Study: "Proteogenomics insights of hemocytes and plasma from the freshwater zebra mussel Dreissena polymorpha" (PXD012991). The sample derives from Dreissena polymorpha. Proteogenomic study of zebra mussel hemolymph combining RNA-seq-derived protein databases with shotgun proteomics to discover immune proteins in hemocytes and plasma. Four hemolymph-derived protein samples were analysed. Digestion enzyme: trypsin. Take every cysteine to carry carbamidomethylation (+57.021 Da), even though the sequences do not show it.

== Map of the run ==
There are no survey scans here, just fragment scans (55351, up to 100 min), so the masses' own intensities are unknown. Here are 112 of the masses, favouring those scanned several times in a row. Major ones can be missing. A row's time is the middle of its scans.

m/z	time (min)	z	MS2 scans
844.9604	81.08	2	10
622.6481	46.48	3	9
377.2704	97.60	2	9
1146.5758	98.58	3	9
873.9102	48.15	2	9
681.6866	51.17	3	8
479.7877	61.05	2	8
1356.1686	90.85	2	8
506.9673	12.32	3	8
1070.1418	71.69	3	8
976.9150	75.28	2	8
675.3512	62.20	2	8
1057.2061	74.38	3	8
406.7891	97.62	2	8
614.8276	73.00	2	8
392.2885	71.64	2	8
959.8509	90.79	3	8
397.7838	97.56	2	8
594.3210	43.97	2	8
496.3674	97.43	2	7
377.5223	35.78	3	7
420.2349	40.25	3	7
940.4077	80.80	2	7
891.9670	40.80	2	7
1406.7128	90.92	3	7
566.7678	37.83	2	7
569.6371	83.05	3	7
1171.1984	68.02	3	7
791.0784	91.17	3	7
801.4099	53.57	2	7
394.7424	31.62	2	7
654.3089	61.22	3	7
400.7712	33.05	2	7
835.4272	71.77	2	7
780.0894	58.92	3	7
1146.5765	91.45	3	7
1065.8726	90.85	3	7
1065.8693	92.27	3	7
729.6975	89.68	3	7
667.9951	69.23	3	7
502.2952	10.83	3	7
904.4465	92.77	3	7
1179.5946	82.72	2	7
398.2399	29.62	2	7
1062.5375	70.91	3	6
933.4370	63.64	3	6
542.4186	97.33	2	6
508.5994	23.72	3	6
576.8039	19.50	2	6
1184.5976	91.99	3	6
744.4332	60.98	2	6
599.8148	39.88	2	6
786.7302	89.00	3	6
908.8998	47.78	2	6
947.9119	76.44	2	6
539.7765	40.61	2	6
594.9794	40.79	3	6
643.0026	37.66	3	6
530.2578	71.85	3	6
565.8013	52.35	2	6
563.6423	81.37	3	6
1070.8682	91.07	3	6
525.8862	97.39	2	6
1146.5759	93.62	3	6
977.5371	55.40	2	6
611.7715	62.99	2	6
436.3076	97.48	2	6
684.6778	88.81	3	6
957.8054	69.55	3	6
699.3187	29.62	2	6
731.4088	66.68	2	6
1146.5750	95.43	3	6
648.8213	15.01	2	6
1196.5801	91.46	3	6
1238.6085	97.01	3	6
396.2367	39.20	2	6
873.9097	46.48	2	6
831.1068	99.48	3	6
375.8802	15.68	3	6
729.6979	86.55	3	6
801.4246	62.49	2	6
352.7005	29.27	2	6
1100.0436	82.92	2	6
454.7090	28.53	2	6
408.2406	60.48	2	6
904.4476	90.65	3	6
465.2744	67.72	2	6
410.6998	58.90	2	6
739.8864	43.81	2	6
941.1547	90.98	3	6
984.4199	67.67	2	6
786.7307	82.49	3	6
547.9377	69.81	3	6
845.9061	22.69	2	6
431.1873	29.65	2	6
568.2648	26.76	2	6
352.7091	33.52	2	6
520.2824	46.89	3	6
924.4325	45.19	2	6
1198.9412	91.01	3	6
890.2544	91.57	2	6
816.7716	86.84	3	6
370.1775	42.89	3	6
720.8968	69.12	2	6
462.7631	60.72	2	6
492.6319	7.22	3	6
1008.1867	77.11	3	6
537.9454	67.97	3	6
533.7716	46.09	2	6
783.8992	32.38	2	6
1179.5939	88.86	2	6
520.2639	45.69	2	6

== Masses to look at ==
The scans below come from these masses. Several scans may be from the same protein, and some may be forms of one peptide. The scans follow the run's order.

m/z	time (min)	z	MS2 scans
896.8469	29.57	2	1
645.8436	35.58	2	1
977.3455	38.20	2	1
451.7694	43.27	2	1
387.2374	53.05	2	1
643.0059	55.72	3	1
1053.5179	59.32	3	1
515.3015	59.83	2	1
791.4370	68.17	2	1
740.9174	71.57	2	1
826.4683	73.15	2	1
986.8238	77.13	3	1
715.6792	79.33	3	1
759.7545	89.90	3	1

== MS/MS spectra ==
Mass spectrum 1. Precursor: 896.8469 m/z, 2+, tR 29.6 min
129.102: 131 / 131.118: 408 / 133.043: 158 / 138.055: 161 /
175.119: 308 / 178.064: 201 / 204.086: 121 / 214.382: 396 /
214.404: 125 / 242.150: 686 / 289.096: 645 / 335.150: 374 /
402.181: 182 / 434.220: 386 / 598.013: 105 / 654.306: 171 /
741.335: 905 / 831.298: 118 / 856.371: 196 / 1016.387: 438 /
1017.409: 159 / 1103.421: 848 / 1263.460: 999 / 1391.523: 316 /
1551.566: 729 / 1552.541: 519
Ions assigned:
m/z 133.04: imm(C(cam))
m/z 175.12: y1
m/z 242.15: b2
m/z 289.10: QC internal
m/z 335.15: y2
m/z 402.18: b3
m/z 434.22: y3
m/z 654.31: y5
m/z 741.34: y6
m/z 831.30: y13-H2O²⁺
m/z 856.37: y7
m/z 1016.39: y8
m/z 1103.42: y9
m/z 1263.46: y10
m/z 1391.52: y11
m/z 1551.57: y12
Putative peptide: LQCQCSCDSGYVCR
P(correct): 0.99

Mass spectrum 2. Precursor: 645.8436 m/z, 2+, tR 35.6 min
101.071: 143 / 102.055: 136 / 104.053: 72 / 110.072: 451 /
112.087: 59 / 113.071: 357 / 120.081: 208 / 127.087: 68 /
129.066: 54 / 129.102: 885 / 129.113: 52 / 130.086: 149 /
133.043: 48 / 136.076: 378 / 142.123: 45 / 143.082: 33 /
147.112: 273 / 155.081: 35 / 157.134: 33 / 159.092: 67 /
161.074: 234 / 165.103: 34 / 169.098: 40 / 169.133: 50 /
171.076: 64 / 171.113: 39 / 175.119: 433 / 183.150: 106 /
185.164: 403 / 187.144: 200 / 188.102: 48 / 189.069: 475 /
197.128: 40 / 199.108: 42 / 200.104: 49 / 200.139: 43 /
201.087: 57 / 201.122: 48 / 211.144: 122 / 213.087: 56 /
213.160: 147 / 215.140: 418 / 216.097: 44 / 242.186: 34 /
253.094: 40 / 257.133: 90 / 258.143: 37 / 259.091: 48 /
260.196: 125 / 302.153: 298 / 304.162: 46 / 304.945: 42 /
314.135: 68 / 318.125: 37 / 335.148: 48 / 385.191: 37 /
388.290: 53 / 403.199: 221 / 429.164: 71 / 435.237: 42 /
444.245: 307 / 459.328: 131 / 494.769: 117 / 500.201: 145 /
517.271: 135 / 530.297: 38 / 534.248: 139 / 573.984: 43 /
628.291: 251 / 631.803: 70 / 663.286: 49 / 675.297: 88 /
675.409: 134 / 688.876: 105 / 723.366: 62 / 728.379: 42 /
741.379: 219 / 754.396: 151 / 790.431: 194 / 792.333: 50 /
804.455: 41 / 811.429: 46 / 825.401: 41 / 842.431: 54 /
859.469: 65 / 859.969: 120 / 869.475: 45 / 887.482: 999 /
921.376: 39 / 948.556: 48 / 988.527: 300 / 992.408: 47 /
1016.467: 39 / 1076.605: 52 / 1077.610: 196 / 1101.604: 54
Ions assigned: -
Putative peptide: no confident match

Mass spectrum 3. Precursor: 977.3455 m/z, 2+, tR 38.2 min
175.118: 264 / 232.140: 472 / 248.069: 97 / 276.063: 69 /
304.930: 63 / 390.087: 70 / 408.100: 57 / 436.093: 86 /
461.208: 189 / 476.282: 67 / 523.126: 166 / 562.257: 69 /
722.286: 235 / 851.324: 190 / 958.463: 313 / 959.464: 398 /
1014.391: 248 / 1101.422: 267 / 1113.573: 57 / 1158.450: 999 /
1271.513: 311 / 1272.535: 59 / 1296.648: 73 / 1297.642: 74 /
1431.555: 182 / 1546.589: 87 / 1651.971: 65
Ions assigned:
m/z 175.12: y1
m/z 232.14: y2
m/z 248.07: b2
m/z 276.06: CD internal
m/z 390.09: b3-H2O
m/z 408.10: b3
m/z 436.09: CDC internal
m/z 461.21: y5
m/z 523.13: b4
m/z 562.26: y6
m/z 722.29: y7
m/z 851.32: y8
m/z 1014.39: y9
m/z 1101.42: y10
m/z 1158.45: y11
m/z 1431.56: y13
m/z 1546.59: y14
Putative peptide: CSCDCLGSYECTGGDGR
P(correct): 0.99

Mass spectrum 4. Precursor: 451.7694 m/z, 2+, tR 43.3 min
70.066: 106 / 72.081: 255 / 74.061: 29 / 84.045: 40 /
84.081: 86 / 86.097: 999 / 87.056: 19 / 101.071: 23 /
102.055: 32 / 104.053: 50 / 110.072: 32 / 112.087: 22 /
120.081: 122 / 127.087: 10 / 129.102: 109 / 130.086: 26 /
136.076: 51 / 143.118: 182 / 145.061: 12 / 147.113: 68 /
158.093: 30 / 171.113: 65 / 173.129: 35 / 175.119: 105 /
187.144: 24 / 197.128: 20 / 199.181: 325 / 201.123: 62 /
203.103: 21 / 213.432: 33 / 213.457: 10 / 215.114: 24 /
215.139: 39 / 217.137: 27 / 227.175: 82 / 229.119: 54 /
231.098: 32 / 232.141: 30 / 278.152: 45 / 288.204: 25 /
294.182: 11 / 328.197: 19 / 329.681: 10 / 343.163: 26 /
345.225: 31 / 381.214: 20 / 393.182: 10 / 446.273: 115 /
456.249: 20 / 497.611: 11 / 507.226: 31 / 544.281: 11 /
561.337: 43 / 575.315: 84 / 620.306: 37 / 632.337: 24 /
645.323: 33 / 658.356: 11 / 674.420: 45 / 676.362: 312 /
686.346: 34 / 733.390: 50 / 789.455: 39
Ions assigned:
m/z 74.06: imm(T)
m/z 84.05: imm(E-H2O)
m/z 86.10: imm(L/I)
m/z 102.06: imm(E)
m/z 112.09: imm(R-NH3)
m/z 143.12: LG-CO internal
m/z 158.09: y1-NH3
m/z 171.11: LG internal
m/z 175.12: y1
m/z 187.14: LT-CO internal
m/z 197.13: LT-H2O internal
m/z 199.18: a2
m/z 203.10: TE-CO internal
m/z 215.11: y2-NH3
m/z 215.14: LT internal
m/z 227.18: b2
m/z 231.10: TE internal
m/z 232.14: y2
m/z 328.20: y3-NH3
m/z 329.68: y6-H2O²⁺
m/z 345.23: y3
m/z 446.27: y4
m/z 575.32: y5
m/z 658.36: y6-H2O
m/z 676.36: y6
m/z 789.46: y7
Putative peptide: LLTETLGR
P(correct): 0.99

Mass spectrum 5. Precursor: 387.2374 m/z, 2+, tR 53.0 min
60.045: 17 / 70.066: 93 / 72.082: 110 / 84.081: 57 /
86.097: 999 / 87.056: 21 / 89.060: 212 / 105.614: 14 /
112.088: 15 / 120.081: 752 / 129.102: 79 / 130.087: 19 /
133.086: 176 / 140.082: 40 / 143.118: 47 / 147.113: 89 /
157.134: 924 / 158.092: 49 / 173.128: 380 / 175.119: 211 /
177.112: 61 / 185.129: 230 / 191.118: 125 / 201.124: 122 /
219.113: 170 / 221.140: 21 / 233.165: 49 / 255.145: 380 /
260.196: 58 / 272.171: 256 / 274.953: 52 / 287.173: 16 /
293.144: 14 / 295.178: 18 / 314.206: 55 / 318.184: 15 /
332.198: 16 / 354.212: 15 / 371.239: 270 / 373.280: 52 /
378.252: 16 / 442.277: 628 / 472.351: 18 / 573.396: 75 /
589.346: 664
Ions assigned:
m/z 70.07: imm(P)
m/z 72.08: imm(V)
m/z 86.10: imm(L/I)
m/z 112.09: imm(R-NH3)
m/z 120.08: imm(F)
m/z 157.13: a2
m/z 158.09: y1-NH3
m/z 175.12: y1
m/z 185.13: b2
m/z 191.12: FA-CO internal
m/z 219.11: FA internal
m/z 255.15: y2-NH3
m/z 272.17: y2
m/z 295.18: y5²⁺
m/z 318.18: FAV internal
m/z 332.20: b3
m/z 354.21: y3-NH3
m/z 371.24: y3
m/z 442.28: y4
m/z 589.35: y5
Putative peptide: ALFAVPR
P(correct): 0.95

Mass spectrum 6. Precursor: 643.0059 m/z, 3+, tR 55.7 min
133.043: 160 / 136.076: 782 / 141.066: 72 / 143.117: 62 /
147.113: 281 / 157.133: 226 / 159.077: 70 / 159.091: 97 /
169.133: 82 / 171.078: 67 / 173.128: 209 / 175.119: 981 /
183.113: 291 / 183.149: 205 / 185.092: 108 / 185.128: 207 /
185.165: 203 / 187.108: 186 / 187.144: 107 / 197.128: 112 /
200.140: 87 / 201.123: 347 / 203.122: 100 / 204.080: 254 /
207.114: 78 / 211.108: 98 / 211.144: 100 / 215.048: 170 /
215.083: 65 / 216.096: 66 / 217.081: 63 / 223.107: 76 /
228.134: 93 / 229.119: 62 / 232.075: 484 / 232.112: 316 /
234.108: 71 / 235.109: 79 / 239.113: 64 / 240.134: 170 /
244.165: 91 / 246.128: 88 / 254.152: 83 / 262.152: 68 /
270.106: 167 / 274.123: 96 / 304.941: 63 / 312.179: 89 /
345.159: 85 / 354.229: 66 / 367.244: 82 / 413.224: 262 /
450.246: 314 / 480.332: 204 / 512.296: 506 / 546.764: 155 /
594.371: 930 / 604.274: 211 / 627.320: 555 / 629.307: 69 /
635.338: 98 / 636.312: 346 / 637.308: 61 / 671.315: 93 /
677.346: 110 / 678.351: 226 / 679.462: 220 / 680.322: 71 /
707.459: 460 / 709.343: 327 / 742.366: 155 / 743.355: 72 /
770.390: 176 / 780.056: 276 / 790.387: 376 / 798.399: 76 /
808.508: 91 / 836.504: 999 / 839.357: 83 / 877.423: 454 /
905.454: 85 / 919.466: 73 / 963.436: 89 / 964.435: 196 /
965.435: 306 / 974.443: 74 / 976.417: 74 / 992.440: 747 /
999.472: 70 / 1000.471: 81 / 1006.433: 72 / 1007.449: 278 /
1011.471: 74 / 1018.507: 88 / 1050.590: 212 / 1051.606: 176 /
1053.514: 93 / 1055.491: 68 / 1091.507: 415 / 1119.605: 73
Ions assigned:
m/z 136.08: imm(Y)
m/z 173.13: VT-CO internal
m/z 175.12: y1
m/z 183.11: VT-H2O internal
m/z 183.15: PL-CO internal
m/z 200.14: IN-CO internal
m/z 201.12: VT internal
m/z 207.11: y3²⁺
m/z 211.11: EV-H2O internal
m/z 211.14: PL internal
m/z 228.13: IN internal
m/z 229.12: EV internal
m/z 239.11: TH internal
m/z 312.18: y2
m/z 354.23: b6²⁺
m/z 367.24: b3
m/z 413.22: y3
m/z 480.33: b4
m/z 512.30: y4
m/z 594.37: b5
m/z 627.32: y5
m/z 679.46: a6
m/z 707.46: b6
m/z 790.39: y6
m/z 808.51: a7
m/z 836.50: b7
m/z 877.42: y7
m/z 974.44: y8-H2O
m/z 992.44: y8
m/z 1050.59: b9
m/z 1091.51: y9
m/z 1119.61: b10-H2O
Putative peptide: RPLINLEVDSYDVTHR
P(correct): 0.99

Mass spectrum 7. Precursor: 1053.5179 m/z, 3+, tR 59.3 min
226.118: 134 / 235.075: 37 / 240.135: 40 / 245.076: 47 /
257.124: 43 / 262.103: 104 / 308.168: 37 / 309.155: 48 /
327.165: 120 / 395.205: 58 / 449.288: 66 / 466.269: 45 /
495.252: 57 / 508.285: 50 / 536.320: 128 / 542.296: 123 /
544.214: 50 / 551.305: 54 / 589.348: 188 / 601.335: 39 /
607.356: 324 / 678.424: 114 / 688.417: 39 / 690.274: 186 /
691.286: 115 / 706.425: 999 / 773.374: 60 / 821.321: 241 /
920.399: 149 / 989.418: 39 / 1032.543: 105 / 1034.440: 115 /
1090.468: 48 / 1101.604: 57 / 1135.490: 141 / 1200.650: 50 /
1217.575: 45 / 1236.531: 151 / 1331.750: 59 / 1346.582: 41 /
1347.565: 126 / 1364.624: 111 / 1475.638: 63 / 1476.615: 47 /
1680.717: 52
Ions assigned:
m/z 226.12: PQ internal
m/z 235.08: M[Oxidation]S internal
m/z 245.08: y2-NH3
m/z 257.12: QQ internal
m/z 262.10: y2
m/z 309.16: PQT-H2O internal
m/z 327.17: PQT internal
m/z 395.21: HSAV internal
m/z 449.29: b4
m/z 466.27: b9²⁺
m/z 508.29: b10-NH3²⁺
m/z 536.32: b5
m/z 551.31: b11-H2O²⁺
m/z 589.35: b6-H2O
m/z 601.34: b12-NH3²⁺
m/z 607.36: b6
m/z 688.42: b7-H2O
m/z 690.27: y6
m/z 706.43: b7
m/z 821.32: y7
m/z 920.40: y8
m/z 1034.44: y9
m/z 1101.60: b11-H2O
m/z 1135.49: y10
m/z 1200.65: b12-H2O
m/z 1236.53: y11
m/z 1331.75: b13
m/z 1346.58: y12-H2O
m/z 1347.57: y12-NH3
m/z 1475.64: y13-NH3
m/z 1680.72: y15
Putative peptide: VVIHSAVPQTSVLM[Oxidation]STQQTTNVMHAGYDQ
P(correct): 0.50
Alternative assignments: VVIHSAVPQTSVIM[Oxidation]STQQTTNVMHAGYDQ (confidence 0.50)

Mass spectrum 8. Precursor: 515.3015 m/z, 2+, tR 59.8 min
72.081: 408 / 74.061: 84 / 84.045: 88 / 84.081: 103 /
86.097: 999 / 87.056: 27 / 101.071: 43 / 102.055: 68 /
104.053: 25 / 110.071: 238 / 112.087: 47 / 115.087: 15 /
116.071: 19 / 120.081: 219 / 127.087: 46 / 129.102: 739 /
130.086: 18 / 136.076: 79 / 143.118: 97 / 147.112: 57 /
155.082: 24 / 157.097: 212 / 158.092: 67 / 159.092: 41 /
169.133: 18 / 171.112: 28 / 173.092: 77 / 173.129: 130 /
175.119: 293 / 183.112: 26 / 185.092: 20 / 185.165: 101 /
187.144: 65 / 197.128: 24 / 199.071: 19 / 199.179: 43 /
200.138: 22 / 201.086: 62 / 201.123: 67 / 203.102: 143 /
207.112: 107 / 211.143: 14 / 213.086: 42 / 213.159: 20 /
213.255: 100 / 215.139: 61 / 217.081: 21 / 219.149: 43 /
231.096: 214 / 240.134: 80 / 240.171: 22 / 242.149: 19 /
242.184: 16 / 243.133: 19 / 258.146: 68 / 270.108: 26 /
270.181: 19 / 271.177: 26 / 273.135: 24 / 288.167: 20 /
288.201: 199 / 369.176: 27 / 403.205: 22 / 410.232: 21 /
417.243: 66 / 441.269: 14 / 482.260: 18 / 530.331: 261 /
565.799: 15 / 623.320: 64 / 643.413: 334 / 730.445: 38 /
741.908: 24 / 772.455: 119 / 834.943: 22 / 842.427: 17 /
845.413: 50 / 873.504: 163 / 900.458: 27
Ions assigned:
m/z 72.08: imm(V)
m/z 74.06: imm(T)
m/z 84.05: imm(E-H2O)
m/z 86.10: imm(L/I)
m/z 102.06: imm(E)
m/z 112.09: imm(R-NH3)
m/z 129.10: a2
m/z 157.10: b2
m/z 158.09: y1-NH3
m/z 173.13: VT-CO internal
m/z 175.12: y1
m/z 183.11: VT-H2O internal
m/z 201.12: VT internal
m/z 203.10: TE-CO internal
m/z 213.09: TE-H2O internal
m/z 215.14: EI-CO internal
m/z 231.10: TE internal
m/z 240.13: b3-H2O
m/z 243.13: EI internal
m/z 258.15: b3
m/z 271.18: y2-NH3
m/z 288.20: y2
m/z 369.18: b4-H2O
m/z 417.24: y3
m/z 482.26: b5-H2O
m/z 530.33: y4
m/z 643.41: y5
m/z 772.46: y6
m/z 873.50: y7
Putative peptide: GVTEIIEIR
P(correct): 0.99

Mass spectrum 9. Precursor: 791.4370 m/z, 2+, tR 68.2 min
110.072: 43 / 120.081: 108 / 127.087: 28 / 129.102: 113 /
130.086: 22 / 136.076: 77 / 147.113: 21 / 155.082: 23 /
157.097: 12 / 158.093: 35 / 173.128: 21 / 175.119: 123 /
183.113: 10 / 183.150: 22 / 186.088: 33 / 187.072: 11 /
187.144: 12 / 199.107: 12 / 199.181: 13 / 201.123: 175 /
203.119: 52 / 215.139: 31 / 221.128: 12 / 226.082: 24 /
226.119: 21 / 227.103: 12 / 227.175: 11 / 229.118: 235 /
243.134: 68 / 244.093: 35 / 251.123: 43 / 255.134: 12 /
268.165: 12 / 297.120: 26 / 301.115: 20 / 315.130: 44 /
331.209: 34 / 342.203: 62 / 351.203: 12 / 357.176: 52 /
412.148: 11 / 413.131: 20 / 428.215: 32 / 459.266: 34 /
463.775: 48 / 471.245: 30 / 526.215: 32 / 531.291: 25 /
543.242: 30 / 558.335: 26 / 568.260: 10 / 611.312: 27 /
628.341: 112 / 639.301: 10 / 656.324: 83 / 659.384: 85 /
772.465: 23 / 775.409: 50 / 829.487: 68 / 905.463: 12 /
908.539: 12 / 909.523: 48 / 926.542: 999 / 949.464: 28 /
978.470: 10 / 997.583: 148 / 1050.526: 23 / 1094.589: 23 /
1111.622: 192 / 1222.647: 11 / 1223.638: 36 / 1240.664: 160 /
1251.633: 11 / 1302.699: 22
Ions assigned:
m/z 127.09: PG-CO internal
m/z 129.10: GV-CO internal
m/z 155.08: PG internal
m/z 157.10: GV internal
m/z 158.09: y1-NH3
m/z 175.12: y1
m/z 186.09: NA internal
m/z 187.14: LT-CO internal
m/z 199.18: LI-CO internal
m/z 201.12: a2
m/z 215.14: LT internal
m/z 226.08: EN-H2O internal
m/z 226.12: APG internal
m/z 227.18: LI internal
m/z 229.12: b2
m/z 243.13: IE internal
m/z 244.09: EN internal
m/z 268.17: PGL internal
m/z 297.12: ENA-H2O internal
m/z 315.13: ENA internal
m/z 331.21: y3
m/z 342.20: b3
m/z 357.18: IEN internal
m/z 428.22: IENA internal
m/z 459.27: y4
m/z 463.78: y9²⁺
m/z 471.25: b4
m/z 558.34: y5
m/z 568.26: b5-NH3
m/z 639.30: b6-NH3
m/z 656.32: b6
m/z 659.38: y6
m/z 772.47: y7
m/z 829.49: y8
m/z 908.54: y9-H2O
m/z 909.52: y9-NH3
m/z 926.54: y9
m/z 997.58: y10
m/z 1094.59: y11-NH3
m/z 1111.62: y11
m/z 1222.65: y12-H2O
m/z 1223.64: y12-NH3
m/z 1240.66: y12
Putative peptide: DLIENAPGLTVQGVR
P(correct): 0.99

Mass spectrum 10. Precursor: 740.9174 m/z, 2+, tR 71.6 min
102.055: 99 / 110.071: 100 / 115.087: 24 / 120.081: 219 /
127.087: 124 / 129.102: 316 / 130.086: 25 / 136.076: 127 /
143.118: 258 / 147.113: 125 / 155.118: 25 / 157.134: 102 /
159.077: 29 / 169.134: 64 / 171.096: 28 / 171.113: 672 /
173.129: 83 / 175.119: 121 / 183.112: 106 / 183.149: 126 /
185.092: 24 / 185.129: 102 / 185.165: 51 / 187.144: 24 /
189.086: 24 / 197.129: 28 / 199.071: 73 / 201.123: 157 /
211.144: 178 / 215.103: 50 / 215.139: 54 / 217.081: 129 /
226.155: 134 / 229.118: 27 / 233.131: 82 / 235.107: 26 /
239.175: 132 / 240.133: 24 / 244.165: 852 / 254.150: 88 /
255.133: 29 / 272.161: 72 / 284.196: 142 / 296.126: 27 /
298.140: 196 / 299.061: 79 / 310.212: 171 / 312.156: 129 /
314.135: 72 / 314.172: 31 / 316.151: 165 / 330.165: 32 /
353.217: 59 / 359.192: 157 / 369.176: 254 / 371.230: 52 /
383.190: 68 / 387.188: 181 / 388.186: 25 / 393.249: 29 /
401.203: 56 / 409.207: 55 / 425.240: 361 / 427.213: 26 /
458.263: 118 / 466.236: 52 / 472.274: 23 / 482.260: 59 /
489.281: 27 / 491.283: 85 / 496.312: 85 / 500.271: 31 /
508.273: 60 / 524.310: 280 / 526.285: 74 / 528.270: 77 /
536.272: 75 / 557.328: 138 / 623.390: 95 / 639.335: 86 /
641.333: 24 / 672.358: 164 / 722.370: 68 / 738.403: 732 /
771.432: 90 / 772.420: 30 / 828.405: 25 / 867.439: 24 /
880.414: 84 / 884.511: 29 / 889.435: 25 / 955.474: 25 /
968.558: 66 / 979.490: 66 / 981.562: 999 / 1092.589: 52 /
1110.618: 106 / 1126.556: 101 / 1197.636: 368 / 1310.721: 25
Ions assigned:
m/z 102.06: imm(E)
m/z 129.10: y1-H2O
m/z 130.09: y1-NH3
m/z 143.12: a2
m/z 147.11: y1
m/z 171.11: b2
m/z 226.16: y2-H2O
m/z 244.17: y2
m/z 254.15: AIS-H2O internal
m/z 272.16: AIS internal
m/z 284.20: b3
m/z 296.13: SEP-H2O internal
m/z 310.21: PLV internal
m/z 312.16: VDP internal
m/z 314.14: SEP internal
m/z 314.17: VDV internal
m/z 330.17: ISE internal
m/z 353.22: b4-H2O
m/z 359.19: y3
m/z 371.23: b4
m/z 401.20: AISE internal
m/z 425.24: PLVD internal
m/z 458.26: y4
m/z 472.27: a5
m/z 482.26: b5-H2O
m/z 491.28: y9²⁺
m/z 500.27: b5
m/z 524.31: PLVDV internal
m/z 557.33: y5
m/z 672.36: y6
m/z 771.43: y7
m/z 884.51: y8
m/z 981.56: y9
m/z 1092.59: y10-H2O
m/z 1110.62: y10
m/z 1197.64: y11
m/z 1310.72: y12
Putative peptide: VAISEPLVDVVDPK
P(correct): 0.99

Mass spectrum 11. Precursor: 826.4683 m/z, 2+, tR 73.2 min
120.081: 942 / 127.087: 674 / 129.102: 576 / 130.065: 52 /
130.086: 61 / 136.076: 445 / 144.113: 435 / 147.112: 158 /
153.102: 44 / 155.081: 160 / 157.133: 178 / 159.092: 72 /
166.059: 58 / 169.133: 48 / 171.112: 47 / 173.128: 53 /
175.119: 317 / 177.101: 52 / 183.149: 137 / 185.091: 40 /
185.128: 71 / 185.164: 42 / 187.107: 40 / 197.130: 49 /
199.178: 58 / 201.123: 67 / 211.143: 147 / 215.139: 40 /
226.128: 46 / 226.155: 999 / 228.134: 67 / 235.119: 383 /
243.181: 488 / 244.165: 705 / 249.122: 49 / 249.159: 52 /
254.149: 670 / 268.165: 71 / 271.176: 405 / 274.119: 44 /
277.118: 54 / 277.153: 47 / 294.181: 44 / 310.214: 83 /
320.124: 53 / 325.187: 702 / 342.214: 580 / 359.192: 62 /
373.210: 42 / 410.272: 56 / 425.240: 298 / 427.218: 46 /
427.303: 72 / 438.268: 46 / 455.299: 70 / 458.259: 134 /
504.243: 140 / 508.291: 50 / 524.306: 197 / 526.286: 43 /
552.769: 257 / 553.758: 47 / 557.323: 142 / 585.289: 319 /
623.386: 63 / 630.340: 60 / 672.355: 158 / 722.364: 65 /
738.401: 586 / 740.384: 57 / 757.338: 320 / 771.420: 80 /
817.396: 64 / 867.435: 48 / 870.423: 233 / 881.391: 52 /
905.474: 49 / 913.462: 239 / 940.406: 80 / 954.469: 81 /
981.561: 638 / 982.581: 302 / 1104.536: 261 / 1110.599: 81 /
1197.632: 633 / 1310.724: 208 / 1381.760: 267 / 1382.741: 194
Relative to scan 10, the neutral mass is about 171.10 Da heavier. The peaks in common include that scan's y4, y5, y6, y7, y9, y10, y11 and y12. Shifted by that mass: scan 10's b2 to 342.21 (b3 here), b3 to 455.30 (b4 here).
Ions assigned:
m/z 129.10: y1-H2O
m/z 130.09: y1-NH3
m/z 144.11: a1
m/z 147.11: y1
m/z 226.16: y2-H2O
m/z 243.18: a2
m/z 244.17: y2
m/z 254.15: b2-NH3
m/z 271.18: b2
m/z 310.21: PLV internal
m/z 325.19: b3-NH3
m/z 342.21: b3
m/z 359.19: y3
m/z 425.24: PLVD internal
m/z 427.22: ISEP internal
m/z 427.30: a4
m/z 438.27: b4-NH3
m/z 455.30: b4
m/z 458.26: y4
m/z 524.31: PLVDV internal
m/z 557.32: y5
m/z 672.36: y6
m/z 771.42: y7
m/z 981.56: y9
m/z 1110.60: y10
m/z 1197.63: y11
m/z 1310.72: y12
m/z 1381.76: y13
Putative peptide: K[Carbamyl]VAISEPLVDVVDPK
P(correct): 0.90

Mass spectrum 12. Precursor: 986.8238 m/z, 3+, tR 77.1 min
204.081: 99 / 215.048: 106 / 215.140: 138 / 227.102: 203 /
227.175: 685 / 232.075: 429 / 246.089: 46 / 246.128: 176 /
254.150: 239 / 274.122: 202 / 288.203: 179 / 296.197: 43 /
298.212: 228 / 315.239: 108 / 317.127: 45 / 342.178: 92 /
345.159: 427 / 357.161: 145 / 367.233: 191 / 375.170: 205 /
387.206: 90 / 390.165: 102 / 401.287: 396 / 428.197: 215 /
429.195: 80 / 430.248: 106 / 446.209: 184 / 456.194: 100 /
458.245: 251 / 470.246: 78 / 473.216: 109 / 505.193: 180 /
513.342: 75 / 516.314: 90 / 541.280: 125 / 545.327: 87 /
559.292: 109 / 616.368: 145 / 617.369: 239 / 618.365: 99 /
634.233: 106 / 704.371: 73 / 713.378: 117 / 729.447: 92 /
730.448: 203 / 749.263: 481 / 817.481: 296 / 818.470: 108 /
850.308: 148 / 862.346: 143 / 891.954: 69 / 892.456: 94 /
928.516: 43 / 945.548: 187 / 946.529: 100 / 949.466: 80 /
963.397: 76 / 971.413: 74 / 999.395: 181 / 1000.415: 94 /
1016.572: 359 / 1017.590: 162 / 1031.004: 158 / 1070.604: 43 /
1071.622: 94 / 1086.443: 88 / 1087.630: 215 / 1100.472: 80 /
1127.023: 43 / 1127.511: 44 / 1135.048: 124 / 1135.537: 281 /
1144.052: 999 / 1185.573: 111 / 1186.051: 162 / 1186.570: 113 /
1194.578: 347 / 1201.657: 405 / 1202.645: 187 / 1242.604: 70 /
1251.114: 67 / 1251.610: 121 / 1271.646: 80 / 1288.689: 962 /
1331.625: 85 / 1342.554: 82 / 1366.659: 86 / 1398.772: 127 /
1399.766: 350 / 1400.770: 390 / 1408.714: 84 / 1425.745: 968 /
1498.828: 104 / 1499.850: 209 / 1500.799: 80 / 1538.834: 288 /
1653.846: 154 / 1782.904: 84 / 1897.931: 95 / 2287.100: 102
Ions assigned:
m/z 204.08: AC-CO internal
m/z 215.14: LT internal
m/z 227.10: PE internal
m/z 227.18: b2
m/z 232.08: AC internal
m/z 246.13: CL-CO internal
m/z 274.12: CL internal
m/z 288.20: y2
m/z 298.21: b3
m/z 345.16: IAC internal
m/z 357.16: CLT-H2O internal
m/z 375.17: CLT internal
m/z 390.17: PEY internal
m/z 401.29: y3
m/z 430.25: a4
m/z 446.21: ACLT internal
m/z 458.25: b4
m/z 505.19: PEYD internal
m/z 516.31: y4
m/z 617.37: y5
m/z 634.23: PEYDE internal
m/z 704.37: y13-H2O²⁺
m/z 713.38: y13²⁺
m/z 730.45: y6
m/z 749.26: PEYDED internal
m/z 817.48: y7
m/z 891.95: y16²⁺
m/z 892.46: y16²⁺ 13C
m/z 928.52: y8-NH3
m/z 945.55: y8
m/z 949.47: y17²⁺
m/z 1016.57: y9
m/z 1031.00: y18²⁺
m/z 1070.60: y10-NH3
m/z 1087.63: y10
m/z 1135.05: y20-H2O²⁺
m/z 1135.54: y20-NH3²⁺
m/z 1144.05: y20²⁺
m/z 1185.57: y21-H2O²⁺
m/z 1186.05: y21-NH3²⁺
m/z 1194.58: y21²⁺
m/z 1201.66: y11
m/z 1242.60: y22-NH3²⁺
m/z 1251.11: y22²⁺
m/z 1251.61: y22²⁺ 13C
m/z 1271.65: y12-NH3
m/z 1288.69: y12
m/z 1366.66: y24²⁺
m/z 1408.71: y13-NH3
m/z 1425.75: y13
m/z 1538.83: y14
m/z 1653.85: y15
m/z 1782.90: y16
m/z 1897.93: y17
m/z 2287.10: y20
Putative peptide: LIACLTPEYDEDIHSNAAQSLTDIIR
P(correct): 0.99

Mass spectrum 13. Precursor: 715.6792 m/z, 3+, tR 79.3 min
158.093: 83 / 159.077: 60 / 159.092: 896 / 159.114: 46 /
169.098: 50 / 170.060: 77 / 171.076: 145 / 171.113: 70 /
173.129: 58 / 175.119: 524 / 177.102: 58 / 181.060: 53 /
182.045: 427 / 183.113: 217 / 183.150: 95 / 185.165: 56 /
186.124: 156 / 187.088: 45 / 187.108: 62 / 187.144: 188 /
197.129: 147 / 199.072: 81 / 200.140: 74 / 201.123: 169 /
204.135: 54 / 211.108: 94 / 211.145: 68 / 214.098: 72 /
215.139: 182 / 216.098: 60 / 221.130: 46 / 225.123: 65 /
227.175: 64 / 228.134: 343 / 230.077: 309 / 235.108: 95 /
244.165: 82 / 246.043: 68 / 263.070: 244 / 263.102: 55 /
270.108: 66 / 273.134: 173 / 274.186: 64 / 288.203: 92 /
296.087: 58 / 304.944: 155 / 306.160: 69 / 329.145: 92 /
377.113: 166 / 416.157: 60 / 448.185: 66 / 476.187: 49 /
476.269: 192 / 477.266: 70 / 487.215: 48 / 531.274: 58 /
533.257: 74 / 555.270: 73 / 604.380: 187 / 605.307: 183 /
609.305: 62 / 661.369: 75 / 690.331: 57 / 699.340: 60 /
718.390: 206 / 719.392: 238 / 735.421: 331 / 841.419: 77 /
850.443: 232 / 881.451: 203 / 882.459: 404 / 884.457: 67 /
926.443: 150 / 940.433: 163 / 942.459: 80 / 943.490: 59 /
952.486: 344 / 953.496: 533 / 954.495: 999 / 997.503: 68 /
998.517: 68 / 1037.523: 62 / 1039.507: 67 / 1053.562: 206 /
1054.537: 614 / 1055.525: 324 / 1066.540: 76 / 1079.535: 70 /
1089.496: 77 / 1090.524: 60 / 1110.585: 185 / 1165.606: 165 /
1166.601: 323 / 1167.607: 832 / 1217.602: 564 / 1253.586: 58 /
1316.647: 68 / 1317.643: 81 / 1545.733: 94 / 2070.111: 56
Ions assigned:
m/z 159.09: imm(W)
m/z 200.14: a2
m/z 211.11: b2-NH3
m/z 228.13: b2
m/z 329.15: DNV internal
m/z 416.16: WDN internal
m/z 604.38: y5
m/z 609.31: y10²⁺
m/z 718.39: y6-NH3
m/z 735.42: y6
m/z 850.44: y7
m/z 997.50: y8
m/z 1037.52: y9-NH3
m/z 1054.54: y9
m/z 1217.60: y10
m/z 1545.73: y13
Putative peptide: INWWDNVYGFDMSTIRK
P(correct): 0.99
Another precursor seems to contribute: DM[Oxidation]GGVAYLEGLMR, charge 2, m/z 714.34; its peaks: y1 175.12, b2 263.07, y2 306.16, b4 377.11, y4 476.27, y5 605.31, y7 881.45, y11 1165.61

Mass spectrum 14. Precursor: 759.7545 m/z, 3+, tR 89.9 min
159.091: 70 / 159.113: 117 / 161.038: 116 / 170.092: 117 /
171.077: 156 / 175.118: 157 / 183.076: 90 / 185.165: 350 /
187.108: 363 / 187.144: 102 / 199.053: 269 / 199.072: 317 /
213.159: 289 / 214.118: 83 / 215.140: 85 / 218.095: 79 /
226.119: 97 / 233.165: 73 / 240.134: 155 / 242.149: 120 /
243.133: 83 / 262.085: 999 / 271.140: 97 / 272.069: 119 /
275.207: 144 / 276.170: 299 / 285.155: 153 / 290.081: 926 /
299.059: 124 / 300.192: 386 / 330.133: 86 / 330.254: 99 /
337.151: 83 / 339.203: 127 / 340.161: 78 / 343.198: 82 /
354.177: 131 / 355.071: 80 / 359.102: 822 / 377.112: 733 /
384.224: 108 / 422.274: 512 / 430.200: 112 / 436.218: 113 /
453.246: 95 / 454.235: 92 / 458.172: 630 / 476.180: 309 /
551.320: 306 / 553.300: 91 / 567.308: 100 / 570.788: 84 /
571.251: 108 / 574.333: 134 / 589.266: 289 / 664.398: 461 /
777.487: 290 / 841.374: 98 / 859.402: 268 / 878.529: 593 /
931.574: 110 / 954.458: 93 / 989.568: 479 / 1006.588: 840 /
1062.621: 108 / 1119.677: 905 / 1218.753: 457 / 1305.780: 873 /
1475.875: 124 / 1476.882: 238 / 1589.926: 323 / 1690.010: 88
Ions assigned:
m/z 159.11: SV-CO internal
m/z 185.17: VI-CO internal
m/z 187.11: SV internal
m/z 187.14: TL-CO internal
m/z 213.16: VI internal
m/z 214.12: VN internal
m/z 215.14: TL internal
m/z 242.15: IQ internal
m/z 243.13: LE internal
m/z 262.09: a2
m/z 271.14: VNG internal
m/z 272.07: b2-H2O
m/z 275.21: y2
m/z 276.17: FK internal
m/z 285.16: NGL internal
m/z 290.08: b2
m/z 300.19: SVI internal
m/z 343.20: IQT internal
m/z 359.10: b3-H2O
m/z 377.11: b3
m/z 384.22: IVNG internal
m/z 422.27: y3
m/z 458.17: b4-H2O
m/z 476.18: b4
m/z 551.32: y4
m/z 571.25: b5-H2O
m/z 589.27: b5
m/z 664.40: y5
m/z 777.49: y6
m/z 859.40: b8
m/z 878.53: y7
m/z 989.57: y8-NH3
m/z 1006.59: y8
m/z 1119.68: y9
m/z 1218.75: y10
m/z 1305.78: y11
m/z 1475.88: y13
m/z 1589.93: y14
Putative peptide: CESVIVNGLSVIQTLLEFKK
P(correct): 0.99

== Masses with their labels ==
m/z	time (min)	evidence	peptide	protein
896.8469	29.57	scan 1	LQCQCSCDSGYVCR	Uncharacterized protein (A0A9D4RH80)
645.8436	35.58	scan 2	unknown	-
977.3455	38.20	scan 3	CSCDCLGSYECTGGDGR	Uncharacterized protein (A0A9D4RH80)
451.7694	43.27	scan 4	LLTETLGR	Cleavage and polyadenylation specificity factor subunit 5 (A0A9D4EAQ7)
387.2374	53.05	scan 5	ALFAVPR	Cleavage and polyadenylation specificity factor subunit 5 (A0A9D4EAQ7)
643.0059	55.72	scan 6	RPLINLEVDSYDVTHR	Caspase-3 (A0A9D4H690)
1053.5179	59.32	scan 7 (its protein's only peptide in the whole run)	VVIHSAVPQTSVLM[Oxidation]STQQTTNVMHAGYDQ (I or L uncertain)	Uncharacterized protein (A0A9D4QUH1) (rests on one peptide)
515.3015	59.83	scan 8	GVTEIIEIR	Uncharacterized protein (A0A9D4RH80)
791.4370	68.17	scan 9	DLIENAPGLTVQGVR	Band 7 domain-containing protein (A0A9D4M980)
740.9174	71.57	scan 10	VAISEPLVDVVDPK	type I protein arginine methyltransferase (A0A9D4MKI6)
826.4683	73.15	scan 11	K[Carbamyl]VAISEPLVDVVDPK	type I protein arginine methyltransferase (A0A9D4MKI6)
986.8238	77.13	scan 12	LIACLTPEYDEDIHSNAAQSLTDIIR	Uncharacterized protein (A0A9D4N4K7)
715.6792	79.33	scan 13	INWWDNVYGFDMSTIRK	type I protein arginine methyltransferase (A0A9D4MKI6)
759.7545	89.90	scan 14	CESVIVNGLSVIQTLLEFKK	Uncharacterized protein (A0A9D4N4K7)

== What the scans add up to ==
- Scans 1, 3 and 8: 3 peptides of Uncharacterized protein (DPMN_031324, A0A9D4RH80). These scans cover residues 350-363, 781-789 and 1872-1888 of its 3067 residues.
- Scans 4 and 5: 2 peptides of Cleavage and polyadenylation specificity factor subunit 5 (DPMN_177717, A0A9D4EAQ7). These scans cover residues 123-130 and 182-188 of its 226 residues.
- Scans 10, 11 and 13: 3 peptides of type I protein arginine methyltransferase (DPMN_001207, A0A9D4MKI6). These scans cover residues 192-222 of its 272 residues.
- Scans 12 and 14: 2 peptides of Uncharacterized protein (DPMN_013025, A0A9D4N4K7). These scans cover residues 195-220 and 258-277 of its 286 residues.